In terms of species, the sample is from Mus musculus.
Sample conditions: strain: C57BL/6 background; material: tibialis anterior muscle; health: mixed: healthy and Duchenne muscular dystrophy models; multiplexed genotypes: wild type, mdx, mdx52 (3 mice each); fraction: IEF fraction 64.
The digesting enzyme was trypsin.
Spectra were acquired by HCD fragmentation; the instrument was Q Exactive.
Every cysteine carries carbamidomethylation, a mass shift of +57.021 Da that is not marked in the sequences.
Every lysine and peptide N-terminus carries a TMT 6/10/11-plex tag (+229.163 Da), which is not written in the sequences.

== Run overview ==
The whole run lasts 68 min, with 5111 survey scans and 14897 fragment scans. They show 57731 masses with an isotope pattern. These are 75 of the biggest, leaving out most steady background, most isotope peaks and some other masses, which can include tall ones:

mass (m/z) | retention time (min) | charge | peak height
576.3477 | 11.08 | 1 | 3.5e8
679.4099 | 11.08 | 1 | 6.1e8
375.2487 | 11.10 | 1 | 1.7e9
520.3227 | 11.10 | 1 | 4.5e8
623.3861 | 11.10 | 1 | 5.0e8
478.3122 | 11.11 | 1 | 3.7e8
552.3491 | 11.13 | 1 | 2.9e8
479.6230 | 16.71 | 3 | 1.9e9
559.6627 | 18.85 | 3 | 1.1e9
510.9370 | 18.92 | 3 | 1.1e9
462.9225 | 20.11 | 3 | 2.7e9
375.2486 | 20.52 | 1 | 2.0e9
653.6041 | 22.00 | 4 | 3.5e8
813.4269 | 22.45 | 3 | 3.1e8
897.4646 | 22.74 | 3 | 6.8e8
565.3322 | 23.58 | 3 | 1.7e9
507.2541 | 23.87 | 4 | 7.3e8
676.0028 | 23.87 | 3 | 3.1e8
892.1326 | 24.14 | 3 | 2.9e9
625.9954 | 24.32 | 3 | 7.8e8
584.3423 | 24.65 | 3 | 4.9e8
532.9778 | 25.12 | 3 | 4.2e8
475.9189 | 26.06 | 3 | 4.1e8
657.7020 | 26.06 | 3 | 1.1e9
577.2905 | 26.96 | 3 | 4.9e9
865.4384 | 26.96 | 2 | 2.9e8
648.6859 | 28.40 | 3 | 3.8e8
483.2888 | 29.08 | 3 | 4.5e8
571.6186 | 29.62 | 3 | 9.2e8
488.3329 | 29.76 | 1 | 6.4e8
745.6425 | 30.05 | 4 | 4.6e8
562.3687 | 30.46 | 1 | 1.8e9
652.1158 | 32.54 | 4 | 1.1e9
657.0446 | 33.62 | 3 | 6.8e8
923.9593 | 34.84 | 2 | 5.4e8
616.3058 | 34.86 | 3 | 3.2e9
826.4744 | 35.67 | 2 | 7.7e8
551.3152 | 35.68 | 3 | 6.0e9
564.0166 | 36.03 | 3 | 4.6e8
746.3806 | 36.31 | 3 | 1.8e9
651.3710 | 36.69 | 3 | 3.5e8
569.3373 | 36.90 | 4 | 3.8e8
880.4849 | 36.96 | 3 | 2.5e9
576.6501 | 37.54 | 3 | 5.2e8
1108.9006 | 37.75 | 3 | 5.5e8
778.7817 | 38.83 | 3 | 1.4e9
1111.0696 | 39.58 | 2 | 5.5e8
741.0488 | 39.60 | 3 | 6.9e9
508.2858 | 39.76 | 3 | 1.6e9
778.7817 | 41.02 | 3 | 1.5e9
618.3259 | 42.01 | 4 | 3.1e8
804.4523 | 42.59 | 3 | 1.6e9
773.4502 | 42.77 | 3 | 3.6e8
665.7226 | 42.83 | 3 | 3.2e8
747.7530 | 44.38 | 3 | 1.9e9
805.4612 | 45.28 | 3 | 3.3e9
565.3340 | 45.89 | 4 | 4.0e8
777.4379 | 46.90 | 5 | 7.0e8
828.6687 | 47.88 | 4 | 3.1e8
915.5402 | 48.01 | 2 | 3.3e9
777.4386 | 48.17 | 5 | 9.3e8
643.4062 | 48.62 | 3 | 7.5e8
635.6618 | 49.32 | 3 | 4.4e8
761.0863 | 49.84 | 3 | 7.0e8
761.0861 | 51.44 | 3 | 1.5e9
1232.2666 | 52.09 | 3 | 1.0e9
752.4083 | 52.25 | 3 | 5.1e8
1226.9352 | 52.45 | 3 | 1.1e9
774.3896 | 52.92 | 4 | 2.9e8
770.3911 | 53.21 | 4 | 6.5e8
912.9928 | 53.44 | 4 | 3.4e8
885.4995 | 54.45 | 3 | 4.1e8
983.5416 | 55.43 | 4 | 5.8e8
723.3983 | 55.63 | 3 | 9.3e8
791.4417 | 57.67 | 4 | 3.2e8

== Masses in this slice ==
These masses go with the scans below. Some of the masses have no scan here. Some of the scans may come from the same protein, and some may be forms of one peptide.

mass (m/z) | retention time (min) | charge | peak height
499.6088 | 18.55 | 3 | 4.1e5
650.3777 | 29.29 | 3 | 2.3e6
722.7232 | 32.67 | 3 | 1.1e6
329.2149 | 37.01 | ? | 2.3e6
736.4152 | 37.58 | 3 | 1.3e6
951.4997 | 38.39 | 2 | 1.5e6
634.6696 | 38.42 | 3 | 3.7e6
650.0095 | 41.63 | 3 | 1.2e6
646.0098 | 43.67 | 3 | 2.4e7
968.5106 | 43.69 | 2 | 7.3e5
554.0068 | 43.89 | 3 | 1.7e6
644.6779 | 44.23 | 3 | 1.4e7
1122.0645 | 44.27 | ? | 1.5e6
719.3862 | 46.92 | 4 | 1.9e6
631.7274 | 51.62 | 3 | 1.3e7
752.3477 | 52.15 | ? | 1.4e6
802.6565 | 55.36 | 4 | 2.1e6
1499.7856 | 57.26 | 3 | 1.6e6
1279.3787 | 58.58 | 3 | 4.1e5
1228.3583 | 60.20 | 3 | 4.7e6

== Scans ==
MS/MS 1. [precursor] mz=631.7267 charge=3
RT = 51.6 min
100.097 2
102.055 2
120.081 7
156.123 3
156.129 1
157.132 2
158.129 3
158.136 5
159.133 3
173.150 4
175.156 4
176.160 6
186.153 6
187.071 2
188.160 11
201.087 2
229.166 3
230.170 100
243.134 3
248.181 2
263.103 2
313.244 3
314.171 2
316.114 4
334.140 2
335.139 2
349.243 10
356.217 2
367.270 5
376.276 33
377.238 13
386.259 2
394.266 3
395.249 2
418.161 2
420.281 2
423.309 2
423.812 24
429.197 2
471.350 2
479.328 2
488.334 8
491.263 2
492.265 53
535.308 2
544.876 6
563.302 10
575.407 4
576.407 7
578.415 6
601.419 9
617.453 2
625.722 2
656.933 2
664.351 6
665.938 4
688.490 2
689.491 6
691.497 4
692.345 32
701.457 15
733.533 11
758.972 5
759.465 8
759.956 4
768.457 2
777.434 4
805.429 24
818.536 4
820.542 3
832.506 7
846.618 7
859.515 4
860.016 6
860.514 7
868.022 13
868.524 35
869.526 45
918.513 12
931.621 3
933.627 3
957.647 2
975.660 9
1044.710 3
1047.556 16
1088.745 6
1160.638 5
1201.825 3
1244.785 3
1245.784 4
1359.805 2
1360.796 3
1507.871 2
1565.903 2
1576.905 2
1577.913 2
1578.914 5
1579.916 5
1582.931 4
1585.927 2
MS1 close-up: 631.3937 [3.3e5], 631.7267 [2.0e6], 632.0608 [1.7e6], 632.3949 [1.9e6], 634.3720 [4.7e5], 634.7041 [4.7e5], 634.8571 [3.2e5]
Call: FDAELLEIKK - confident, 99%
Source protein: RWD domain-containing protein 1 (Rwdd1, Q9CQK7)
Peaks accounted for: whole tag at 230.170, b2 at 492.265, y1 at 376.276, b4 at 692.345, b5 at 805.429, y3^2+ at 423.812, b7 at 1047.556, y8^2+ at 701.457, b1 at 377.238, b6 at 918.513, y2 at 733.533, b3 at 563.302, a1 at 349.243, y6^2+ at 601.419, y4 at 975.660, y4^2+ at 488.334, imm F at 120.081, y3 at 846.618, y5^2+ at 544.876, y5 at 1088.745, a4 at 664.351, y9^2+ at 758.972, y2^2+ at 367.270, b8 at 1160.638, internal DAE at 316.114, a5 at 777.434, y7^2+ at 665.938, internal EL at 243.134, y6 at 1201.825, precursor-H2O^3+ at 625.722, y4-H2O^2+ at 479.328, imm E at 102.055, internal DAEL at 429.197, internal DA at 187.071, internal AEL at 314.171, internal AE at 201.087, y4-H2O at 957.647, a3 at 535.308, y7-H2O^2+ at 656.933, internal IK at 471.350, internal ELL at 356.217

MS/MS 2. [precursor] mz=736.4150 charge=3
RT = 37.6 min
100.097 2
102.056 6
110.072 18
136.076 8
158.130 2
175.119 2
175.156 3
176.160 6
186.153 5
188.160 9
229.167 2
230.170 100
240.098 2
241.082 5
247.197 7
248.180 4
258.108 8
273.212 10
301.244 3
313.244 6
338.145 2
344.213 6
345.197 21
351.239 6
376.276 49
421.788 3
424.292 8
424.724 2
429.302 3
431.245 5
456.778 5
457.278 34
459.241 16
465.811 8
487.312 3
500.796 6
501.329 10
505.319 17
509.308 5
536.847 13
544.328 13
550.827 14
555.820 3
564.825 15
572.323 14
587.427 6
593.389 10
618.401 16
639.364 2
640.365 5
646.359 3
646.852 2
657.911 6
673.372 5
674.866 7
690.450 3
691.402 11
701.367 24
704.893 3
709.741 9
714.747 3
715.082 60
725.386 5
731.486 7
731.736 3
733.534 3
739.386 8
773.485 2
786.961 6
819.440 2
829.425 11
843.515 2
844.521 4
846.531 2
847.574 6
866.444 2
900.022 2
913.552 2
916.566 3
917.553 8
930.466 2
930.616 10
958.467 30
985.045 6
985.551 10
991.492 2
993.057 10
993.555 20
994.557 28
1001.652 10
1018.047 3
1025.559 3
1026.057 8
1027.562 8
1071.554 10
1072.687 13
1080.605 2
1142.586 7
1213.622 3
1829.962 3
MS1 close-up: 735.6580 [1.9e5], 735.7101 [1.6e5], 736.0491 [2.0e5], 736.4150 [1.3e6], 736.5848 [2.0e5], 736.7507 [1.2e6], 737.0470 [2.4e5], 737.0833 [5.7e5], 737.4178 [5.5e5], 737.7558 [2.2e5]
Call: DNLEQEIAAM[Oxidation]NKK - confident, 99%
Source protein: Mitofusin-2 (Mfn2, Q80U63)
Peaks accounted for: whole tag at 230.170, precursor-CH4SO^3+ at 715.082, y1 at 376.276, b6 at 958.467, b4 at 701.367, b1 at 345.197, b2 at 459.241, b3 at 572.323, y6-CH4SO at 1072.687, a3 at 544.328, b5 at 829.425, b7 at 1071.554, y4-CH4SO at 930.616, y5-CH4SO at 1001.652, y3^2+ at 424.292, b8 at 1142.586, y3 at 847.574, imm E at 102.056, a2 at 431.245, a4 at 673.372, b9 at 1213.622, y2 at 733.534, a6 at 930.466

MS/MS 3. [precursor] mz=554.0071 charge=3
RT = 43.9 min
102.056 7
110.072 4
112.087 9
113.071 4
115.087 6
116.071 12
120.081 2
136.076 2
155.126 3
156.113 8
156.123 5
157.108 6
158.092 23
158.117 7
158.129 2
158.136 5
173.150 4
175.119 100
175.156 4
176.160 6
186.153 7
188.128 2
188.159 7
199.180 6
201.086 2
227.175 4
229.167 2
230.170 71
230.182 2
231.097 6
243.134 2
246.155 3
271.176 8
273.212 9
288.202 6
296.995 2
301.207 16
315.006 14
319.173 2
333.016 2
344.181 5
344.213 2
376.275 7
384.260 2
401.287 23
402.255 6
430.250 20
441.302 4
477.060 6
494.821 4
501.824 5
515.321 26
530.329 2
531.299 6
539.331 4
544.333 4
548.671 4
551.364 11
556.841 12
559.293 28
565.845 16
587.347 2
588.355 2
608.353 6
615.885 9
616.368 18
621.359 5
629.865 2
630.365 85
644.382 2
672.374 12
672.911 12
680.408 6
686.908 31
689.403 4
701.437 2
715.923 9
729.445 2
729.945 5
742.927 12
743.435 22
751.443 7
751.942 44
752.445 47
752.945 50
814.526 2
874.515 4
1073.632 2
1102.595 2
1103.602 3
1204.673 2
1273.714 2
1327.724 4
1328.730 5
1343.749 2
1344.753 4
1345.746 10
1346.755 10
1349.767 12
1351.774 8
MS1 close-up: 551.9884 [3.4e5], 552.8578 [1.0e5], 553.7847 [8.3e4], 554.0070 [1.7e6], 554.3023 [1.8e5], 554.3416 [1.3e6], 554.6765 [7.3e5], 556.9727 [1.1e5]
Call: AEELKTELLR - confident, 99%
Source protein: STAM-binding protein (Stambp, Q9CQ26)
Peaks accounted for: y1 at 175.119, b7^2+ at 630.365, whole tag at 230.170, b8^2+ at 686.908, b3 at 559.293, b5^2+ at 515.321, y3 at 401.287, y1-NH3 at 158.092, b2 at 430.250, b6^2+ at 565.845, b1 at 301.207, b6-H2O^2+ at 556.841, b4 at 672.374, y7^2+ at 551.364, imm R-NH3 at 112.087, y8^2+ at 615.885, a1 at 273.212, y2-NH3 at 271.176, imm E at 102.056, a3 at 531.299, y9^2+ at 680.408, y2 at 288.202, internal LL-CO at 199.180, internal TE at 231.097, a2 at 402.255, y1-H2O at 157.108, internal TEL at 344.181, b7-H2O^2+ at 621.359, internal LL at 227.175, y6^2+ at 494.821, internal ELKT at 701.437, y4 at 530.329, y3-NH3 at 384.260, internal KTE at 588.355, a4 at 644.382, internal EL at 243.134

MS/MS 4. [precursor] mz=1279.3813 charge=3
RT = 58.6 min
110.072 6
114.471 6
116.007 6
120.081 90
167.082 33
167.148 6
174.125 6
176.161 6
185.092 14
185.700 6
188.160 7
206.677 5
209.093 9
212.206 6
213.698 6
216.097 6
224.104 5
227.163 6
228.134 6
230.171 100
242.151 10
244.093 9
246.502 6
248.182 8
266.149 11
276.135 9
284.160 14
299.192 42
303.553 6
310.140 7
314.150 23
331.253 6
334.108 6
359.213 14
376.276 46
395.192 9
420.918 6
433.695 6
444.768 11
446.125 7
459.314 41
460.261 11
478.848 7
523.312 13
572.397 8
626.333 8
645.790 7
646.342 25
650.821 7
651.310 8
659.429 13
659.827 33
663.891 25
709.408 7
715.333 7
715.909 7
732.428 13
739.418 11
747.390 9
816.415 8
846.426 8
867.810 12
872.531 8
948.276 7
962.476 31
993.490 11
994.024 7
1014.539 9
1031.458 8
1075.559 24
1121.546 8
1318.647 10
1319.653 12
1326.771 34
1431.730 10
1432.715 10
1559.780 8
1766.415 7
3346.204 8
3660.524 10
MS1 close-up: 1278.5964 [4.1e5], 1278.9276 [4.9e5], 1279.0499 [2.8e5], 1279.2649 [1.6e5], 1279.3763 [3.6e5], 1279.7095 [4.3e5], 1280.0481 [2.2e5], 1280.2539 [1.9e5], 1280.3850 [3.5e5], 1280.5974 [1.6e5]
Call: ETWTTNINEIQPSVLQVVNLPIVERPVCK at M+1 - probable, 90%
Source protein: Prothrombin (F2, P19221)
Peaks accounted for: whole tag at 230.171, y1 at 376.276, y9 at 1326.771, b6 at 962.476, b3 at 646.342, y9^2+ at 663.891, b7 at 1075.559, b1 at 359.213, internal PSV at 284.160, y4 at 732.428, b9 isotope at 1319.653, internal PSV-H2O at 266.149, y5^2+ at 444.768, b2 at 460.261, b9 at 1318.647, b10 at 1431.730, b4 at 747.390, b11 at 1559.780

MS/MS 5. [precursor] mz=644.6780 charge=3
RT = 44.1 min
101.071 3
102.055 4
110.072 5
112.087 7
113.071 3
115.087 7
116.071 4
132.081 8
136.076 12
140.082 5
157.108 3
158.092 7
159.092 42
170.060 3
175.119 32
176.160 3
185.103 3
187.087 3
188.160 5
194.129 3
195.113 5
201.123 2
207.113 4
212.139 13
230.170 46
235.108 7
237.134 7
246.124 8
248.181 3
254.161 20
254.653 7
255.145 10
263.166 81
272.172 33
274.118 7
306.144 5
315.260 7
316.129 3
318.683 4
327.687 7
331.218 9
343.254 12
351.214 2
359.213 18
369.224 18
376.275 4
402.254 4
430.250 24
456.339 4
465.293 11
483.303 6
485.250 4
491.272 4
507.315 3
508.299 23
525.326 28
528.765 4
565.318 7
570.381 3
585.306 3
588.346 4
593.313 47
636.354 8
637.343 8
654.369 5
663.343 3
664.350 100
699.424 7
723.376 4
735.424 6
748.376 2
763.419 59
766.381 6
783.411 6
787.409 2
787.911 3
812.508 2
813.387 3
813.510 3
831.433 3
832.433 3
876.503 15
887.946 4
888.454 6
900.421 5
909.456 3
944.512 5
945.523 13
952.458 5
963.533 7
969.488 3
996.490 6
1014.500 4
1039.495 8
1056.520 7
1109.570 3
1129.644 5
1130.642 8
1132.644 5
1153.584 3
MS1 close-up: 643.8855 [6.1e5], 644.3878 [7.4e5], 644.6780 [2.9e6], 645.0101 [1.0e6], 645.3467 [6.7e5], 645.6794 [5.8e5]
Call: EAYAVLSWEEPRPR - confident, 99%
Source protein: Myomesin-3 (Myom3, A2ABU4)
Peaks accounted for: b4 at 664.350, y4^2+ at 263.166, b5 at 763.419, b3 at 593.313, whole tag at 230.170, imm W at 159.092, y2 at 272.172, y1 at 175.119, y4 at 525.326, b2 at 430.250, y4-NH3 at 508.299, y2-H2O at 254.161, b1 at 359.213, b6 at 876.503, b7-H2O at 945.523, imm Y at 136.076, y2-NH3 at 255.145, a1 at 331.218, y5-NH3 at 637.343, y8-NH3 at 1039.495, y5-H2O at 636.354, internal SW-CO at 246.124, b7 at 963.533, y1-NH3 at 158.092, imm R-NH3 at 112.087, y4-NH3^2+ at 254.653, a3 at 565.318, internal AY at 235.108, y5^2+ at 327.687, internal SW at 274.118, y8 at 1056.520, a5 at 735.424, y6-NH3 at 766.381, y6 at 783.411, internal AYA at 306.144, y7-NH3 at 952.458, y5 at 654.369, y5-H2O^2+ at 318.683, internal AY-CO at 207.113, y8^2+ at 528.765, y7^2+ at 485.250, imm E at 102.055, a2 at 402.254, y13^2+ isotope at 787.911, y4-H2O at 507.315, y7 at 969.488, y9^2+ at 585.306, internal WE at 316.129, y1-H2O at 157.108, internal LS at 201.123, y13^2+ at 787.409, internal PRP at 351.214
Likely co-fragmented peptide: LINELTAQR (2+), giving b2 at 456.339, b3 at 570.381, y5 at 588.346, b4 at 699.424, b5 at 812.508, y7 at 831.433, y8 at 944.512

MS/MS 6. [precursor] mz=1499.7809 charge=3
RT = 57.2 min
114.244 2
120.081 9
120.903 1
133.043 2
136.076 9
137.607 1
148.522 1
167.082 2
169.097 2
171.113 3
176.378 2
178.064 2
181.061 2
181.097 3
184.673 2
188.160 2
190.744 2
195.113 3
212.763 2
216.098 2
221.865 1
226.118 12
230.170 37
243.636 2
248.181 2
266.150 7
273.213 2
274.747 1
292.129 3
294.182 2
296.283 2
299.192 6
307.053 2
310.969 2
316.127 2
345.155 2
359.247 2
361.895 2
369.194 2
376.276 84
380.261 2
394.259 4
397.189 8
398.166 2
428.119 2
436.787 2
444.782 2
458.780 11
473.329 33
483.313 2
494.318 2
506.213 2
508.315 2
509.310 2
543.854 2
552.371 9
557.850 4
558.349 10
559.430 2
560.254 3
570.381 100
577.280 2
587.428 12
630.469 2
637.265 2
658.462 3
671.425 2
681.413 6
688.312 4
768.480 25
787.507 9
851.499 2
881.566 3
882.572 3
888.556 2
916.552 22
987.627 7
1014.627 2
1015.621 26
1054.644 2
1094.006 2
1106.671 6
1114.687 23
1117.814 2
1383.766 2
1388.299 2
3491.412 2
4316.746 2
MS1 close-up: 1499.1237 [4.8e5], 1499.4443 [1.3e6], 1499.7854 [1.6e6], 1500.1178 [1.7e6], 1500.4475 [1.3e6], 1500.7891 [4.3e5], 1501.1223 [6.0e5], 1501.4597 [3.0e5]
Call: KAEEVVPPAMYQFSQYVCQQTGLEM[Oxidation]PQLPTPPK at M+2 - unlikely, 35%; KAEEVVPPAM[Oxidation]YQFSQYVCQQTGLEMPQLPTPPK at M+2 - unlikely, 25%; KAEEVVPPAM[Oxidation]YQFSQYVCQ[Deamidated]QTGLEMPQLPTPPK at M+1 - unlikely, 5%; KAEEVVPPAM[Oxidation]YQFSQYVCQQ[Deamidated]TGLEMPQLPTPPK at M+1 - unlikely, 5%; other - unlikely, 30%
Source protein: MICOS complex subunit MIC13 (Micos13, Q8R404), if the peptide is right
Fragments explained for the leading candidate: y3 at 570.381, y1 at 376.276, whole tag at 230.170, y2 at 473.329, b5 at 1015.621, y5 at 768.480, b6 at 1114.687, b4 at 916.552, internal PQ at 226.118, b1 at 587.428, b4^2+ at 458.780, b6^2+ isotope at 558.349, y3-H2O at 552.371, b3 at 787.507, imm Y at 136.076, imm F at 120.081, internal PPAM at 397.189, internal PPA at 266.150, a5 at 987.627, b9-H2O^2+ at 681.413, y8 at 1106.671, b6^2+ at 557.850, b3^2+ at 394.259, internal PPAMYQ at 688.312, internal PP at 195.113, internal YQ at 292.129, y6 isotope at 882.572, y6 at 881.566, internal GL at 171.113, b2 at 658.462, internal PPAMY at 560.254, y4 at 671.425, internal PA at 169.097, b5^2+ at 508.315, y1-NH3 at 359.247, internal VPP at 294.182, a2 at 630.469, a1 at 559.430, imm C(cam) at 133.043, internal SQ at 216.098, a4 at 888.556

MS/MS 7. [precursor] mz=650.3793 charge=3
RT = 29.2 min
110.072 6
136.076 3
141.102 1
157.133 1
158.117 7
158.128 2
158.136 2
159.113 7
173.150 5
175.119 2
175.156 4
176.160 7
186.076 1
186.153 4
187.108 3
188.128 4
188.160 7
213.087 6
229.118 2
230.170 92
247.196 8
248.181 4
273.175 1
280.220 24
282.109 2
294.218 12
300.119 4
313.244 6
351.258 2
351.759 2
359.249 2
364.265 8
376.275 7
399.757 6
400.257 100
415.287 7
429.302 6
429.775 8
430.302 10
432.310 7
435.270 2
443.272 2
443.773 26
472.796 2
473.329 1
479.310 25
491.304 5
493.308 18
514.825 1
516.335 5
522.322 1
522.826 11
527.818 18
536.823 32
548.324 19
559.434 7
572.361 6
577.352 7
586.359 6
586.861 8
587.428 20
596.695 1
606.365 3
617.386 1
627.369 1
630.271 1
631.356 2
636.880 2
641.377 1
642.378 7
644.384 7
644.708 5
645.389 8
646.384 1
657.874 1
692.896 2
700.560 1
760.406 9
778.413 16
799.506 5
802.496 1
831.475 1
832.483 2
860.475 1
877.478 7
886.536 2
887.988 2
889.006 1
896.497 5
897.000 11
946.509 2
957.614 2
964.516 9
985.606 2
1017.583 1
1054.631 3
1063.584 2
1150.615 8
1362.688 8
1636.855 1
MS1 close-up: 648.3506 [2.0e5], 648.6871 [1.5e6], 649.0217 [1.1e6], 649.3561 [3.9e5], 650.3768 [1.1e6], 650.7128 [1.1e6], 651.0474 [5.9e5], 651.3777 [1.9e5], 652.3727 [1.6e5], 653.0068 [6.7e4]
Call: KPDSVSVETGKD - confident, 99%
Source protein: Myosin-binding protein C, fast-type (Mybpc2, Q5XKE0)
Peaks accounted for: b3^2+ at 400.257, whole tag at 230.170, b6^2+ at 536.823, b4^2+ at 443.773, b1 at 587.428, y3 at 548.324, b6-H2O^2+ at 527.818, b5^2+ at 493.308, y5 at 778.413, b1^2+ at 294.218, y7 at 964.516, y5-H2O at 760.406, y9 at 1150.615, b7^2+ isotope at 586.861, y11 at 1362.688, internal SV-CO at 159.113, y6 at 877.478, b7-H2O^2+ at 577.352, a1 at 559.434, internal GK at 415.287, b7^2+ at 586.359, internal PD at 213.087, internal TGK at 516.335, y2 at 491.304, b3 at 799.506, internal PDS at 300.119, internal SV at 187.108, b6-H2O at 1054.631, internal VE at 229.118, b4 at 886.536, a5 at 957.614, y7-H2O at 946.509, y8 at 1063.584, internal PDS-H2O at 282.109, y4-H2O at 631.356, b9-NH3^2+ at 692.896, b5 at 985.606

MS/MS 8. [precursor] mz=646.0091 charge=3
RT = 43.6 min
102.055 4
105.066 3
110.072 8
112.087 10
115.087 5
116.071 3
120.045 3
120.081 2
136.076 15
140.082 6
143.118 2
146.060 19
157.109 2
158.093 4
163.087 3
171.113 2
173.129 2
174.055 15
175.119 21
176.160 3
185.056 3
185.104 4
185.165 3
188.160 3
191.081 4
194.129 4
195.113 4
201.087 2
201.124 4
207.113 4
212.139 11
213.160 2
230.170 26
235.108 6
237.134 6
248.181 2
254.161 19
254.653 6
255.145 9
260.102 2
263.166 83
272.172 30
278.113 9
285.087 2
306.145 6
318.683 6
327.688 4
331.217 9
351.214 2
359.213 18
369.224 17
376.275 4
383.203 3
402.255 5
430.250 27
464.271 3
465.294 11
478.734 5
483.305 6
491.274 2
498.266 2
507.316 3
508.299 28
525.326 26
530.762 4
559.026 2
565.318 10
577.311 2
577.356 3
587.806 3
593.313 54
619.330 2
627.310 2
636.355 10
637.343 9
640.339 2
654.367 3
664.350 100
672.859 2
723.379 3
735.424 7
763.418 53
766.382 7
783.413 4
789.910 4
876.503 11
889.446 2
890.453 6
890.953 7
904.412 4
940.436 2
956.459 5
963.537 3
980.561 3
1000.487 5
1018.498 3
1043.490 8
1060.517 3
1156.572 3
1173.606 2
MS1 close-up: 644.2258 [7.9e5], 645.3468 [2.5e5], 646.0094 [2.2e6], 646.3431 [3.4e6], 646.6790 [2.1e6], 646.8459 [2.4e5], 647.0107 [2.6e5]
Compared with scan 5, the neutral mass is about 3.99 Da heavier. Recurring here: scan 5's b7, y1, y2, y4, y4^2+, y5, y5^2+ and y6. Moved by the same mass, divided by the ion's charge: scan 5's y8 to 1060.517, y8^2+ to 530.762.
Call: EAYAVLSW[Trp->Kynurenin]EEPRPR - probable, 90%
Source protein: Myomesin-3 (Myom3, A2ABU4)
Peaks accounted for: b4 at 664.350, y4^2+ at 263.166, b3 at 593.313, b5 at 763.418, y2 at 272.172, y4-NH3 at 508.299, b2 at 430.250, y4 at 525.326, whole tag at 230.170, y1 at 175.119, y2-H2O at 254.161, b1 at 359.213, imm Y at 136.076, b6 at 876.503, imm R-NH3 at 112.087, y5-H2O at 636.355, a3 at 565.318, a1 at 331.217, y2-NH3 at 255.145, internal SW[Trp->Kynurenin] at 278.113, y5-NH3 at 637.343, y8-NH3 at 1043.490, a5 at 735.424, y6-NH3 at 766.382, y4-NH3^2+ at 254.653, y5-H2O^2+ at 318.683, internal AY at 235.108, internal AYA at 306.145, y7-NH3 at 956.459, a2 at 402.255, y7-NH3^2+ at 478.734, y8^2+ at 530.762, imm E at 102.055, y5^2+ at 327.688, internal LS at 201.124, internal AY-CO at 207.113, y1-NH3 at 158.093, y6 at 783.413, y6-H2O^2+ at 383.203, y5 at 654.367, y9-NH3 at 1156.572, y4-H2O at 507.316, b7 at 963.537, y8 at 1060.517, internal VL-CO at 185.165, precursor-NH3^3+ at 640.339, internal LS-CO at 173.129, y1-H2O at 157.109, internal VL at 213.160, internal PRP at 351.214, internal AV-CO at 143.118, internal SW[Trp->Kynurenin]-H2O at 260.102, internal AV at 171.113, y9 at 1173.606

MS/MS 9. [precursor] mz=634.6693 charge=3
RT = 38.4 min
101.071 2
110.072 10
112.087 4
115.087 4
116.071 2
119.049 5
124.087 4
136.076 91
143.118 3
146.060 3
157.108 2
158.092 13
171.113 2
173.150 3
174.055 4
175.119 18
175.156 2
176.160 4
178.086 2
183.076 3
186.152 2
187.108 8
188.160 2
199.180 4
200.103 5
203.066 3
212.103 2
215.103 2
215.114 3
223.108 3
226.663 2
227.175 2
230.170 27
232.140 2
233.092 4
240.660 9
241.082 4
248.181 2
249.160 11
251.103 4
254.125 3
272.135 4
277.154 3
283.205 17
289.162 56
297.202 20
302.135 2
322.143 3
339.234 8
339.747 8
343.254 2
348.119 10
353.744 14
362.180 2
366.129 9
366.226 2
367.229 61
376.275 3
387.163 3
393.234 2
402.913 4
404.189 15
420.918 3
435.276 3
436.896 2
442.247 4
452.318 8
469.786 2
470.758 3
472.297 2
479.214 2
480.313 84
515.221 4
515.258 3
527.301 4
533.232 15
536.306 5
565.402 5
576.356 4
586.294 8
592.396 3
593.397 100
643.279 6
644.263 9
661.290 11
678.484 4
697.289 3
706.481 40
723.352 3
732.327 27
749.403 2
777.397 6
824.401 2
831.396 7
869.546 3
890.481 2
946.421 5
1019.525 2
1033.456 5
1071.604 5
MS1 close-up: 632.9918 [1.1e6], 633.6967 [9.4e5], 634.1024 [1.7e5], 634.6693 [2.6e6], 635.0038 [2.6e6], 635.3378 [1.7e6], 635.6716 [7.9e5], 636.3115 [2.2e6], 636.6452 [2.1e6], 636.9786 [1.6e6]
Call: HILIYSDVAQEDGGR - confident, 99%
Source protein: Myosin-binding protein C, fast-type (Mybpc2, Q5XKE0)
Peaks accounted for: b3 at 593.397, imm Y at 136.076, b2 at 480.313, b1 at 367.229, y3 at 289.162, b4 at 706.481, y7 at 732.327, whole tag at 230.170, b3^2+ at 297.202, y1 at 175.119, y5 at 533.232, y4 at 404.189, b4^2+ at 353.744, y1-NH3 at 158.092, y6 at 661.290, internal IY-CO at 249.160, imm H at 110.072, internal YSD-H2O at 348.119, internal YSD at 366.129, b2^2+ at 240.660, y6-NH3 at 644.263, a1 at 339.234, internal DV-CO at 187.108, a2 at 452.318, y8 at 831.396, y6-H2O at 643.279, b7 at 1071.604, y10 at 1033.456, b7^2+ at 536.306, internal AQ at 200.103, a3 at 565.402, y9 at 946.421, y3-NH3 at 272.135, internal YS at 251.103, b7-H2O^2+ at 527.301, internal YS-H2O at 233.092, imm R-NH3 at 112.087, a4 at 678.484, internal IL-CO at 199.180, y5-H2O at 515.221, internal SD at 203.066, y6-H2O^2+ at 322.143, y4-NH3 at 387.163, internal YS-CO at 223.108, y2-NH3 at 215.114, internal VA-CO at 143.118, internal IY at 277.154, b5 at 869.546, b5^2+ at 435.276, y1-H2O at 157.108, b6-H2O^2+ at 469.786, imm Q at 101.071, internal IL at 227.175, internal IYSD at 479.214, internal SDV at 302.135, y2 at 232.140, internal VA at 171.113, internal DV at 215.103

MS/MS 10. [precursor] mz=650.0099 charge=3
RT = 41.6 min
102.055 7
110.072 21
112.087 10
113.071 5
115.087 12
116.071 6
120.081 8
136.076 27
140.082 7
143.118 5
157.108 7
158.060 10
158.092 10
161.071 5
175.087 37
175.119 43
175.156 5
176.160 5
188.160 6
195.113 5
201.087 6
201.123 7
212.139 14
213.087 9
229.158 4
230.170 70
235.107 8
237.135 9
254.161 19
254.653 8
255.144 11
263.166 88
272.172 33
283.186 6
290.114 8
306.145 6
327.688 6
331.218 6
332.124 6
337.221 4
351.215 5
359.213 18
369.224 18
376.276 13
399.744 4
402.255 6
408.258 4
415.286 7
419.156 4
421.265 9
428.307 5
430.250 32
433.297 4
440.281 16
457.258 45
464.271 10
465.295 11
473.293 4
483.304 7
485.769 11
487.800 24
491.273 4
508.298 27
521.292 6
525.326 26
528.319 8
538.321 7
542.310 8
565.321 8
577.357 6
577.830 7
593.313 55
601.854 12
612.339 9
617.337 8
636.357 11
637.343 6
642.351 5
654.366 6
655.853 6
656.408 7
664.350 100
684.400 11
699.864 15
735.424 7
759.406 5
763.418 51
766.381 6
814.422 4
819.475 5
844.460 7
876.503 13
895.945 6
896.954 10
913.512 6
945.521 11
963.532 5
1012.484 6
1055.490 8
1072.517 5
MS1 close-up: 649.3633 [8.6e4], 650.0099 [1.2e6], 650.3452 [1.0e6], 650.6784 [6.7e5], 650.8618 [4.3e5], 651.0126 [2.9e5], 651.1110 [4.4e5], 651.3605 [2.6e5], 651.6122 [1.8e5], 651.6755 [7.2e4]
Compared with scan 5, the neutral mass is about 16.00 Da heavier. Shared peaks include that scan's b6, b7, y1, y2, y4, y4^2+, y5 and y5^2+. Shifted by that mass: scan 5's y8 to 1072.517.
Call: EAYAVLSW[Oxidation]EEPRPR - likely, 75%; other - unlikely, 25%
Source protein: Myomesin-3 (Myom3, A2ABU4), if the peptide is right
Peaks accounted for: b4 at 664.350, y4^2+ at 263.166, whole tag at 230.170, b3 at 593.313, b5 at 763.418, y1 at 175.119, y2 at 272.172, b2 at 430.250, imm Y at 136.076, y4-NH3 at 508.298, y4 at 525.326, y2-H2O at 254.161, b1 at 359.213, b6 at 876.503, y5-H2O at 636.357, b7-H2O at 945.521, y2-NH3 at 255.144, imm R-NH3 at 112.087, y1-NH3 at 158.092, a3 at 565.321, internal AY at 235.107, y4-NH3^2+ at 254.653, internal SW[Oxidation] at 290.114, y8-NH3 at 1055.490, internal LS at 201.123, imm E at 102.055, a5 at 735.424, y1-H2O at 157.108, a1 at 331.218, y6-NH3 at 766.381, y5 at 654.366, internal AYA at 306.145, a2 at 402.255, y5-NH3 at 637.343, internal W[Oxidation]E at 332.124, y5^2+ at 327.688, b7 at 963.532, y8 at 1072.517, internal PRP at 351.215, internal SW[Oxidation]E at 419.156

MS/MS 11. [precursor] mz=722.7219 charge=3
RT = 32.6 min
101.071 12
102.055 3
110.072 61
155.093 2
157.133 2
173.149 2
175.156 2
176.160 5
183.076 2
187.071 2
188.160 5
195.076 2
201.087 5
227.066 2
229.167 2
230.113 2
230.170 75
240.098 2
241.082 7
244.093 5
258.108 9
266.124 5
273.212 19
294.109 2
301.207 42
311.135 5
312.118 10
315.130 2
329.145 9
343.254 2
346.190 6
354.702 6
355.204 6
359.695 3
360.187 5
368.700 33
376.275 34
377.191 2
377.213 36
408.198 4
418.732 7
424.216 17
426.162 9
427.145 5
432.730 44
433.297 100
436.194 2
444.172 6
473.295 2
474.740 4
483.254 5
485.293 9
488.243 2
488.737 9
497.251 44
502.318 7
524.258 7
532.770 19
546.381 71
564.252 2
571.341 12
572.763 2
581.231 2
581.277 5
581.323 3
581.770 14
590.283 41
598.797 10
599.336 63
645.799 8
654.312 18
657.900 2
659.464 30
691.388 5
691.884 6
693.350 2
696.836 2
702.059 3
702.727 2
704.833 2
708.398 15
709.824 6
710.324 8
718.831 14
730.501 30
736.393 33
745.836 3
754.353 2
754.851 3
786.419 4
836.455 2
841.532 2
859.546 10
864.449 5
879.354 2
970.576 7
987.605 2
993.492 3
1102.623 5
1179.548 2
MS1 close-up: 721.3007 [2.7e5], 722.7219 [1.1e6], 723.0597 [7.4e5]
Call: APSNHQEADQEALLGK - confident, 99%
Source protein: Equilibrative nucleoside transporter 3 (Slc29a3, Q99P65)
Peaks accounted for: y2 at 433.297, whole tag at 230.170, y3 at 546.381, b4 at 599.336, imm H at 110.072, b6^2+ at 432.730, b7^2+ at 497.251, b1 at 301.207, b9^2+ at 590.283, y1 at 376.275, b5^2+ at 368.700, b5 at 736.393, y4 at 659.464, y5 at 730.501, b8^2+ at 532.770, a1 at 273.212, b10^2+ at 654.312, b6-NH3^2+ at 424.216, a5 at 708.398, b9-NH3^2+ at 581.770, b11^2+ at 718.831, imm Q at 101.071, a4 at 571.341, y6 at 859.546, b7-NH3^2+ at 488.737, internal QE at 258.108, internal QEA at 329.145, b3 at 485.293, b10-NH3^2+ at 645.799, b11-NH3^2+ at 710.324, b8-NH3^2+ at 524.258, y7-NH3 at 970.576, b11-H2O^2+ at 709.824, internal QEAD at 444.172, internal QEA-H2O at 311.135, b6 at 864.449, internal HQ at 266.124, internal DQ at 244.093, b5-NH3^2+ at 360.187, b9-H2O^2+ at 581.277, internal EA at 201.087, y8 at 1102.623, imm E at 102.055, b5-H2O^2+ at 359.695, b12-NH3^2+ at 745.836, b7 at 993.492, b4-H2O at 581.323, b12^2+ isotope at 754.851, y7 at 987.605, internal PSNH at 436.194, b9 at 1179.548, internal AD at 187.071, a6 at 836.455, internal QE-H2O at 240.098, b7-H2O^2+ at 488.243, b12^2+ at 754.353, internal QE-CO at 230.113, internal EA-H2O at 183.076, y6-H2O at 841.532, internal PSNHQ at 564.252, internal ADQ at 315.130

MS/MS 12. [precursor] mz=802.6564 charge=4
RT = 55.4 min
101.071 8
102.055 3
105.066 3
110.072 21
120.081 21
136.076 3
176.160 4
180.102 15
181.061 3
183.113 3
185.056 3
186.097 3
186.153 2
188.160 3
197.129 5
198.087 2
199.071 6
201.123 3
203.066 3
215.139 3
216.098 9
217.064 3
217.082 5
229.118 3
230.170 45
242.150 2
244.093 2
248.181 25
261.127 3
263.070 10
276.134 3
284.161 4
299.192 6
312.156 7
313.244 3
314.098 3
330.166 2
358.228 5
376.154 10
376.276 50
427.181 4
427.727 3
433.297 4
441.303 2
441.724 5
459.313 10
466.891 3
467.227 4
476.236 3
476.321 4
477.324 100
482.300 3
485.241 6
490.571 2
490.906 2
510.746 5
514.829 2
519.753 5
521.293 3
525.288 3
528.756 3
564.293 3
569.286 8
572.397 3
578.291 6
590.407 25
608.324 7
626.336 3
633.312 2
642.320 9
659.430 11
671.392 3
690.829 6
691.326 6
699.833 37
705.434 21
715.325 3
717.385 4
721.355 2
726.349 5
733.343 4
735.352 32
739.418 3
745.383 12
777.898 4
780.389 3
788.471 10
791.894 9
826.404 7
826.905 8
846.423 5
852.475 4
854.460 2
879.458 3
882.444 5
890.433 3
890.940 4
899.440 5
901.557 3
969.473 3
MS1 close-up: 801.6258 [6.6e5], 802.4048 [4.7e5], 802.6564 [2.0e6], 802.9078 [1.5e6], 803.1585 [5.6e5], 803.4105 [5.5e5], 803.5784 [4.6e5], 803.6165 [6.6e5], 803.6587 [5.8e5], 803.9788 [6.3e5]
Call: QYSHHSSVQDAISQLDSELM[Oxidation]DITK at M+1 - confident, 99%
Source protein: Nuclear pore complex protein Nup155 (Nup155, Q99P88)
Peaks accounted for: y2 at 477.324, y1 at 376.276, whole tag at 230.170, b10^2+ at 699.833, b11^2+ at 735.352, y3 at 590.407, imm H at 110.072, y4 at 705.434, b4 at 745.383, internal LM[Oxidation]D at 376.154, y2-H2O at 459.313, y5-CH4SO at 788.471, internal M[Oxidation]D at 263.070, b12^2+ at 791.894, b9^2+ at 642.320, internal SQ at 216.098, b13-H2O^2+ isotope at 826.905, b8-H2O^2+ at 569.286, imm Q at 101.071, b13-H2O^2+ at 826.404, internal SEL-H2O at 312.156, b3 at 608.324, b10-NH3^2+ at 691.326, b6^2+ at 485.241, internal SE-H2O at 199.071, b10-H2O^2+ at 690.829, b8^2+ at 578.291, b11-H2O^2+ at 726.349, b5 at 882.444, b14^2+ at 899.440, b5^2+ at 441.724, b7-H2O^2+ at 519.753, internal SE at 217.082, b1 at 358.228, internal IT-H2O at 197.129, y5 at 852.475, b10^3+ isotope at 467.227, b14-H2O^2+ isotope at 890.940, a4 at 717.385, internal IS at 201.123, b10^3+ at 466.891, b6-H2O^2+ at 476.236, y3-H2O at 572.397, b7^2+ at 528.756, internal DS at 203.066, internal DS-H2O at 185.056, imm Y at 136.076, imm E at 102.055, b14-H2O^2+ at 890.433, b6 at 969.473, internal IT at 215.139, b2 at 521.293, internal IS-H2O at 183.113, internal LM[Oxidation] at 261.127, internal LD at 229.118, y6-CH4SO at 901.557, internal QD at 244.093, b9-H2O^2+ at 633.312, internal SQ-H2O at 198.087, b11^3+ isotope at 490.906, internal SEL at 330.166, internal QL at 242.150, b11^3+ at 490.571

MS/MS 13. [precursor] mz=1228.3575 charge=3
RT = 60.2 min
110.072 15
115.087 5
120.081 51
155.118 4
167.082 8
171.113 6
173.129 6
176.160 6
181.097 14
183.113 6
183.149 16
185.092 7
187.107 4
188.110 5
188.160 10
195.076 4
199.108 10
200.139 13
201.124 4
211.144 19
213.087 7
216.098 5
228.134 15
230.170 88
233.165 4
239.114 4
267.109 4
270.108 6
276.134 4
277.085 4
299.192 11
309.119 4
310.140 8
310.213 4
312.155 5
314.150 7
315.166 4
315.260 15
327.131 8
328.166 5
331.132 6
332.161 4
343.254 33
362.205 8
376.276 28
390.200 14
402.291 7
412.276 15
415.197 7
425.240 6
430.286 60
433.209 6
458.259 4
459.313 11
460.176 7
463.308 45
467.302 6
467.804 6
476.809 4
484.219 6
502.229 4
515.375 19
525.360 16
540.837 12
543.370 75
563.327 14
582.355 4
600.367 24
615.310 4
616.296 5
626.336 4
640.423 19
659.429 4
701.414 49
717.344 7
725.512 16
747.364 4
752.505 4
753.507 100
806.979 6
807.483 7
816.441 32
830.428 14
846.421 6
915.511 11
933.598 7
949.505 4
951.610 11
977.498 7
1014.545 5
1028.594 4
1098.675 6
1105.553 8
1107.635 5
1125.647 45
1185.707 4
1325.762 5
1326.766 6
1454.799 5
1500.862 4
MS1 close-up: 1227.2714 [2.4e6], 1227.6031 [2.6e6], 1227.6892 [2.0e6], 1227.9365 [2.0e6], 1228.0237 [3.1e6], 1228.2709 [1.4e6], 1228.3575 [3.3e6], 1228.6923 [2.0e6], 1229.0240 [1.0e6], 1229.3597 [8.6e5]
Call: ISLPLPTFSSLN[Deamidated]LRETNLESLPLVDTHSK at M+2 - possible, 55%; ISLPLPTFSSLNLRETN[Deamidated]LESLPLVDTHSK at M+2 - unlikely, 25%; ISLPLPTFSSLNLRETNLESLPLVDTHSK at M+3 - unlikely, 5%
Source protein: Vimentin (Vim, P20152)
Fragments explained for the leading candidate: b5 at 753.507, whole tag at 230.170, b3 at 543.370, b2 at 430.286, imm F at 120.081, y4 at 701.414, y2 at 463.308, y8 at 1125.647, b1 at 343.254, y5 at 816.441, y1 at 376.276, y3 at 600.367, b4 at 640.423, a3 at 515.375, internal LP at 211.144, internal LP-CO at 183.149, a5 at 725.512, b3-H2O at 525.360, internal NL at 228.134, b2-H2O at 412.276, a1 at 315.260, imm H at 110.072, y8^2+ at 563.327, internal PT-H2O at 181.097, internal NL-CO at 200.139, b7 at 951.610, y6 at 915.511, internal PT at 199.108, b7-H2O at 933.598, a2 at 402.291, y10 isotope at 1326.766, b8 at 1098.675, internal SL-CO at 173.129, internal SL-H2O at 183.113, internal PTFS at 433.209, internal PT-CO at 171.113, internal PLVD at 425.240, internal TN at 216.098, y11 at 1454.799, y10 at 1325.762, y8-H2O at 1107.635, b9 at 1185.707, b12 at 1500.862, internal SL at 201.124, internal PLV at 310.213, y3-H2O at 582.355, y7 at 1028.594, y6^2+ at 458.259, internal TH at 239.114

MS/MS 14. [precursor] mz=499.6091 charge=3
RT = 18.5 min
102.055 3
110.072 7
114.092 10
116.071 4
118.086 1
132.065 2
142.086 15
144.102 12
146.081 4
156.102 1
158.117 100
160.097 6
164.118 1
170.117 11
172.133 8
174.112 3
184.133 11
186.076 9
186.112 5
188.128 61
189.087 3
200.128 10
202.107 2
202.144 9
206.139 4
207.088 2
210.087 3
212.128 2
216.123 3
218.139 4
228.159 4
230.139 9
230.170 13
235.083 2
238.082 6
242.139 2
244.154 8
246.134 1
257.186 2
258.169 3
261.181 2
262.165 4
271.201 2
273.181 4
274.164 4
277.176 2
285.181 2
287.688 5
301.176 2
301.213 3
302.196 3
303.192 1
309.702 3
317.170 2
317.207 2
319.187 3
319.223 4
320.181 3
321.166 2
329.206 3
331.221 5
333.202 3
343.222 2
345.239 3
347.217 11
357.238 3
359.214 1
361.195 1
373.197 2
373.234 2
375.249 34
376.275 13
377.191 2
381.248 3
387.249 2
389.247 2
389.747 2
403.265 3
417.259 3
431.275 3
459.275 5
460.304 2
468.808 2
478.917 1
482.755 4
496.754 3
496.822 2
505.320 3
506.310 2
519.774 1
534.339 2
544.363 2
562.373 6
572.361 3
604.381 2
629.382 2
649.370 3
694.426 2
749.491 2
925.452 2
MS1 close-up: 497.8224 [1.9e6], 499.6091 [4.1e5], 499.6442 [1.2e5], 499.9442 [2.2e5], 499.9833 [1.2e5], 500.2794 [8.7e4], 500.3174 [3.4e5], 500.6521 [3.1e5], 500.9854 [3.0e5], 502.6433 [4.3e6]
Call: TQLGED[Dehydrated]HEK - unlikely, 35%; TQLGE[Dehydrated]DHEK - unlikely, 5%; other - possible, 60%
Source protein: Clustered mitochondria protein homolog (Cluh, A0A0R4J140), if the peptide is right
Fragments explained for the leading candidate: whole tag at 230.170, y1 at 376.275, y2-H2O^2+ at 244.154, imm H at 110.072, b1 at 331.221, b2 at 459.275, y2 at 505.320, imm E at 102.055, b7^2+ at 496.754, b3 at 572.361, a3 at 544.363, b4 at 629.382, y6 at 925.452, y7^2+ at 519.774, y4-H2O^2+ at 361.195

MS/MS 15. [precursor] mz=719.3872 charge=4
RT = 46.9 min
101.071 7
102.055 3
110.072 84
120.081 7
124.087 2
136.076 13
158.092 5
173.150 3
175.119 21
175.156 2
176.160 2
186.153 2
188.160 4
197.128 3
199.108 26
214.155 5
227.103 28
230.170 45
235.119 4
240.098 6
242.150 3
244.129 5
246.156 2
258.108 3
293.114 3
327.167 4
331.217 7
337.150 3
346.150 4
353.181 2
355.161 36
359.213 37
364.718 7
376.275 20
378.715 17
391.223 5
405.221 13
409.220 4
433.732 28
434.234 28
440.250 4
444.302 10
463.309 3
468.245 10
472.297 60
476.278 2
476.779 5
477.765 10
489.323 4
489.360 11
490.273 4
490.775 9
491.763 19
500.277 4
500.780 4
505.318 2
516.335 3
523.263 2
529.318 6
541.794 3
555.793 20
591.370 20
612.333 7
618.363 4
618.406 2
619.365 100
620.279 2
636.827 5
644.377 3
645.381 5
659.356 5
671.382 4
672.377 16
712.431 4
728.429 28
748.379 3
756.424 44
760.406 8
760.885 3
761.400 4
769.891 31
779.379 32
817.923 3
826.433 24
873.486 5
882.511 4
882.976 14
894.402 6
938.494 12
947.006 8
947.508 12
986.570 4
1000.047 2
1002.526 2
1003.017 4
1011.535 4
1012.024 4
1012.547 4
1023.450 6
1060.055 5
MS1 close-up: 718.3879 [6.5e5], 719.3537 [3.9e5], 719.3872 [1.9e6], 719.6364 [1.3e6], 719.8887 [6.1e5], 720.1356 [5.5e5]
Call: Q[Deamidated]LFHPEQLITGKEDAANNYAR - confident, 99%
Source protein: Tubulin alpha-4A chain (Tuba4a, P68368) (or a close relative)
Peaks accounted for: b3 at 619.365, imm H at 110.072, b2 at 472.297, whole tag at 230.170, b4 at 756.424, b1 at 359.213, internal PEQ at 355.161, y7 at 779.379, y12^2+ at 769.891, internal PE at 227.103, a4 at 728.429, internal PE-CO at 199.108, y13^2+ at 826.433, y1 at 175.119, b7^2+ at 555.793, a3 at 591.370, b6^2+ at 491.763, b4^2+ at 378.715, y14^2+ at 882.976, imm Y at 136.076, y15-NH3^2+ at 938.494, y15^2+ isotope at 947.508, a2 at 444.302, internal PEQL at 468.245, y15^2+ at 947.006, b8^2+ at 612.333, imm F at 120.081, a1 at 331.217, imm Q at 101.071, y8 at 894.402, y9 at 1023.450, internal EQ-H2O at 240.098, y17^2+ at 1060.055, internal GKED at 659.356, internal QL-CO at 214.155, internal TGKE at 645.381, y1-NH3 at 158.092, internal HP at 235.119, y16^2+ at 1011.535, y16-NH3^2+ at 1003.017, y3 at 409.220, y12-H2O^2+ at 760.885, internal TGK at 516.335, internal PEQ-H2O at 337.150, imm E at 102.055, y13-NH3^2+ at 817.923, internal QL at 242.150, internal EQ at 258.108, y5-NH3 at 620.279, y16-H2O^2+ at 1002.526, y2 at 246.156, y4 at 523.263

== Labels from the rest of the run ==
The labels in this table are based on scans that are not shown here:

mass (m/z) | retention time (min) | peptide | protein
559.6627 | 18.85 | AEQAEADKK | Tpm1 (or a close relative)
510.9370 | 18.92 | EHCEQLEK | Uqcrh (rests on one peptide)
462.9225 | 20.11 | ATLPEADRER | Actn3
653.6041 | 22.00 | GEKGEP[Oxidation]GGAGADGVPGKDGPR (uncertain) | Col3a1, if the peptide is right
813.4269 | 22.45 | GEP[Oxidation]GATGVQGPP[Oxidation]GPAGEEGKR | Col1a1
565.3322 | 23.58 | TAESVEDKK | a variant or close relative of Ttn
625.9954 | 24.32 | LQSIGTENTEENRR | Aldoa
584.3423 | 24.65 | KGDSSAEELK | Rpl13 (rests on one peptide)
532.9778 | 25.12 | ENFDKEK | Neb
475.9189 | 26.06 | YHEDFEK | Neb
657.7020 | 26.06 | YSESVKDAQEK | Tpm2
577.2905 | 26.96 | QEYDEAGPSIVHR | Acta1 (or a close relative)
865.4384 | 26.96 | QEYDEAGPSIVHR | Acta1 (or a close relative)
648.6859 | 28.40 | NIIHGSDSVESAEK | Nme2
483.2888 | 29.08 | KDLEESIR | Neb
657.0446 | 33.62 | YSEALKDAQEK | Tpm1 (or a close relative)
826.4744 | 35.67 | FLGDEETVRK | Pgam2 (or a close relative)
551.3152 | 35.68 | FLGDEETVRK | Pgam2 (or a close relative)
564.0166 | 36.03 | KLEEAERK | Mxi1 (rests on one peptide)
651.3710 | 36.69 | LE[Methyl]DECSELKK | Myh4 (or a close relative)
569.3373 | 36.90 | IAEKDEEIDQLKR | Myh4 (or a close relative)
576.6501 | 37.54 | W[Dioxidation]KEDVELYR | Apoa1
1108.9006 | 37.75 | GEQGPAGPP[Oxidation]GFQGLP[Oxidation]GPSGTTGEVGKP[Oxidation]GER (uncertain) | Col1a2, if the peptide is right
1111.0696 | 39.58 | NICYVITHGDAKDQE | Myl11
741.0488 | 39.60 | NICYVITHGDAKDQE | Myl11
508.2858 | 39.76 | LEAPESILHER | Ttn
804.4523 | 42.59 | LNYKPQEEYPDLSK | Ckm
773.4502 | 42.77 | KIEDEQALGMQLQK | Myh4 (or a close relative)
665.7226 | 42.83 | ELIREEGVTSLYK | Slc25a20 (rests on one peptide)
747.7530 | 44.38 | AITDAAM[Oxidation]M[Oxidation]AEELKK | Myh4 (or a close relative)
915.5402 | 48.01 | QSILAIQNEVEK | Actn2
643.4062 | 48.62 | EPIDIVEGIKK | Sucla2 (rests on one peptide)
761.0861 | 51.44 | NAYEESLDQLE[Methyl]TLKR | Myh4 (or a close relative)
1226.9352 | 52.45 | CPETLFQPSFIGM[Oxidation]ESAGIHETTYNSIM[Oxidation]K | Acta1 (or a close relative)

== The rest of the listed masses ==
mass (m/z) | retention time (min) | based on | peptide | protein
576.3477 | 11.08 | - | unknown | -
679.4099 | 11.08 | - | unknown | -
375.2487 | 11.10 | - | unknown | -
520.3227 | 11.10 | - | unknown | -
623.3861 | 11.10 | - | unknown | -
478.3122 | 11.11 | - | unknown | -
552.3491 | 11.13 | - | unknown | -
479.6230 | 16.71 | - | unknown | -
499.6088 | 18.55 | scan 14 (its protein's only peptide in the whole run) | TQLGED[Dehydrated]HEK (only a guess) | Cluh, if the peptide is right (rests on one peptide)
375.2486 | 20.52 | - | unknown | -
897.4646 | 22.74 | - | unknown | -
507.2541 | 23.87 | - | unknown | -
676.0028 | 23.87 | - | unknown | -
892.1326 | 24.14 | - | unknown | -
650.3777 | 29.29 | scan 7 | KPDSVSVETGKD | Mybpc2
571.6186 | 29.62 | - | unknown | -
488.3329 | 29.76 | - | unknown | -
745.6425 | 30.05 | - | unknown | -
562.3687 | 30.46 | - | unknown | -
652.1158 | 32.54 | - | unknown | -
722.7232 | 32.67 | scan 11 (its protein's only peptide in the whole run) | APSNHQEADQEALLGK | Slc29a3 (rests on one peptide)
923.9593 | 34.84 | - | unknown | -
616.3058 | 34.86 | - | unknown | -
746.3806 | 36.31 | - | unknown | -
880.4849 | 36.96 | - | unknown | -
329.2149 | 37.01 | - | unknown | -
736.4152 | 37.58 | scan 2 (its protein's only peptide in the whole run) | DNLEQEIAAM[Oxidation]NKK | Mfn2 (rests on one peptide)
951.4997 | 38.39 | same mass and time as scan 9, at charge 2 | HILIYSDVAQEDGGR | Mybpc2
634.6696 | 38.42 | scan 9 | HILIYSDVAQEDGGR | Mybpc2
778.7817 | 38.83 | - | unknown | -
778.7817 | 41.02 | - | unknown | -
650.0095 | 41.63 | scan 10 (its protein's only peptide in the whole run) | EAYAVLSW[Oxidation]EEPRPR (uncertain) | Myom3, if the peptide is right (rests on one peptide)
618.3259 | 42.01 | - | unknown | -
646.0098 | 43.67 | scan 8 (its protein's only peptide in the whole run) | EAYAVLSW[Trp->Kynurenin]EEPRPR | Myom3 (rests on one peptide)
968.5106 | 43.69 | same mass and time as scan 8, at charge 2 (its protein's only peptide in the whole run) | EAYAVLSW[Trp->Kynurenin]EEPRPR | Myom3 (rests on one peptide)
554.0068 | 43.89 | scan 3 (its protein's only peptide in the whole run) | AEELKTELLR | Stambp (rests on one peptide)
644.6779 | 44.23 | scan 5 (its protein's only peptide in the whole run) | EAYAVLSWEEPRPR | Myom3 (rests on one peptide)
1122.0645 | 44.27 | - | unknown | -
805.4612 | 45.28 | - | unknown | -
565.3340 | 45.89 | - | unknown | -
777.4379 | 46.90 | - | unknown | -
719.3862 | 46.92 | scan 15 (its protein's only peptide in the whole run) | Q[Deamidated]LFHPEQLITGKEDAANNYAR | Tuba4a (or a close relative) (rests on one peptide)
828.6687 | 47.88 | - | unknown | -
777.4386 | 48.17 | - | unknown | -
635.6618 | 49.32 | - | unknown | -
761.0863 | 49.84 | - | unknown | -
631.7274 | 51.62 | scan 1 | FDAELLEIKK | Rwdd1
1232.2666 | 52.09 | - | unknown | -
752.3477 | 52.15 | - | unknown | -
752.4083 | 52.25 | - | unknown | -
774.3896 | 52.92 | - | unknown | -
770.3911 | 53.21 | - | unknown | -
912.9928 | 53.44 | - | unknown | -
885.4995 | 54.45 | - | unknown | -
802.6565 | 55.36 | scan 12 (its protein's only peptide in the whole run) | QYSHHSSVQDAISQLDSELM[Oxidation]DITK at M+1 | Nup155 (rests on one peptide)
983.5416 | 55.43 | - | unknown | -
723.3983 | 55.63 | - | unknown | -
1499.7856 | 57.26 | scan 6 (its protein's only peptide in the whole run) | KAEEVVPPAMYQFSQYVCQQTGLEM[Oxidation]PQLPTPPK at M+2 (only a guess) | Micos13, if the peptide is right (rests on one peptide)
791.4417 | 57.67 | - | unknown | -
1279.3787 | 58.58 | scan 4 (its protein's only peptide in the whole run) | ETWTTNINEIQPSVLQVVNLPIVERPVCK at M+1 | F2 (rests on one peptide)
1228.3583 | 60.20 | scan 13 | ISLPLPTFSSLN[Deamidated]LRETNLESLPLVDTHSK at M+2 (uncertain) | Vim

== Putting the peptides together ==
- Scans 7 and 9: 2 peptides of Myosin-binding protein C, fast-type (Mybpc2, Q5XKE0). These scans cover residues 53-64 and 399-413 of its 1136 residues.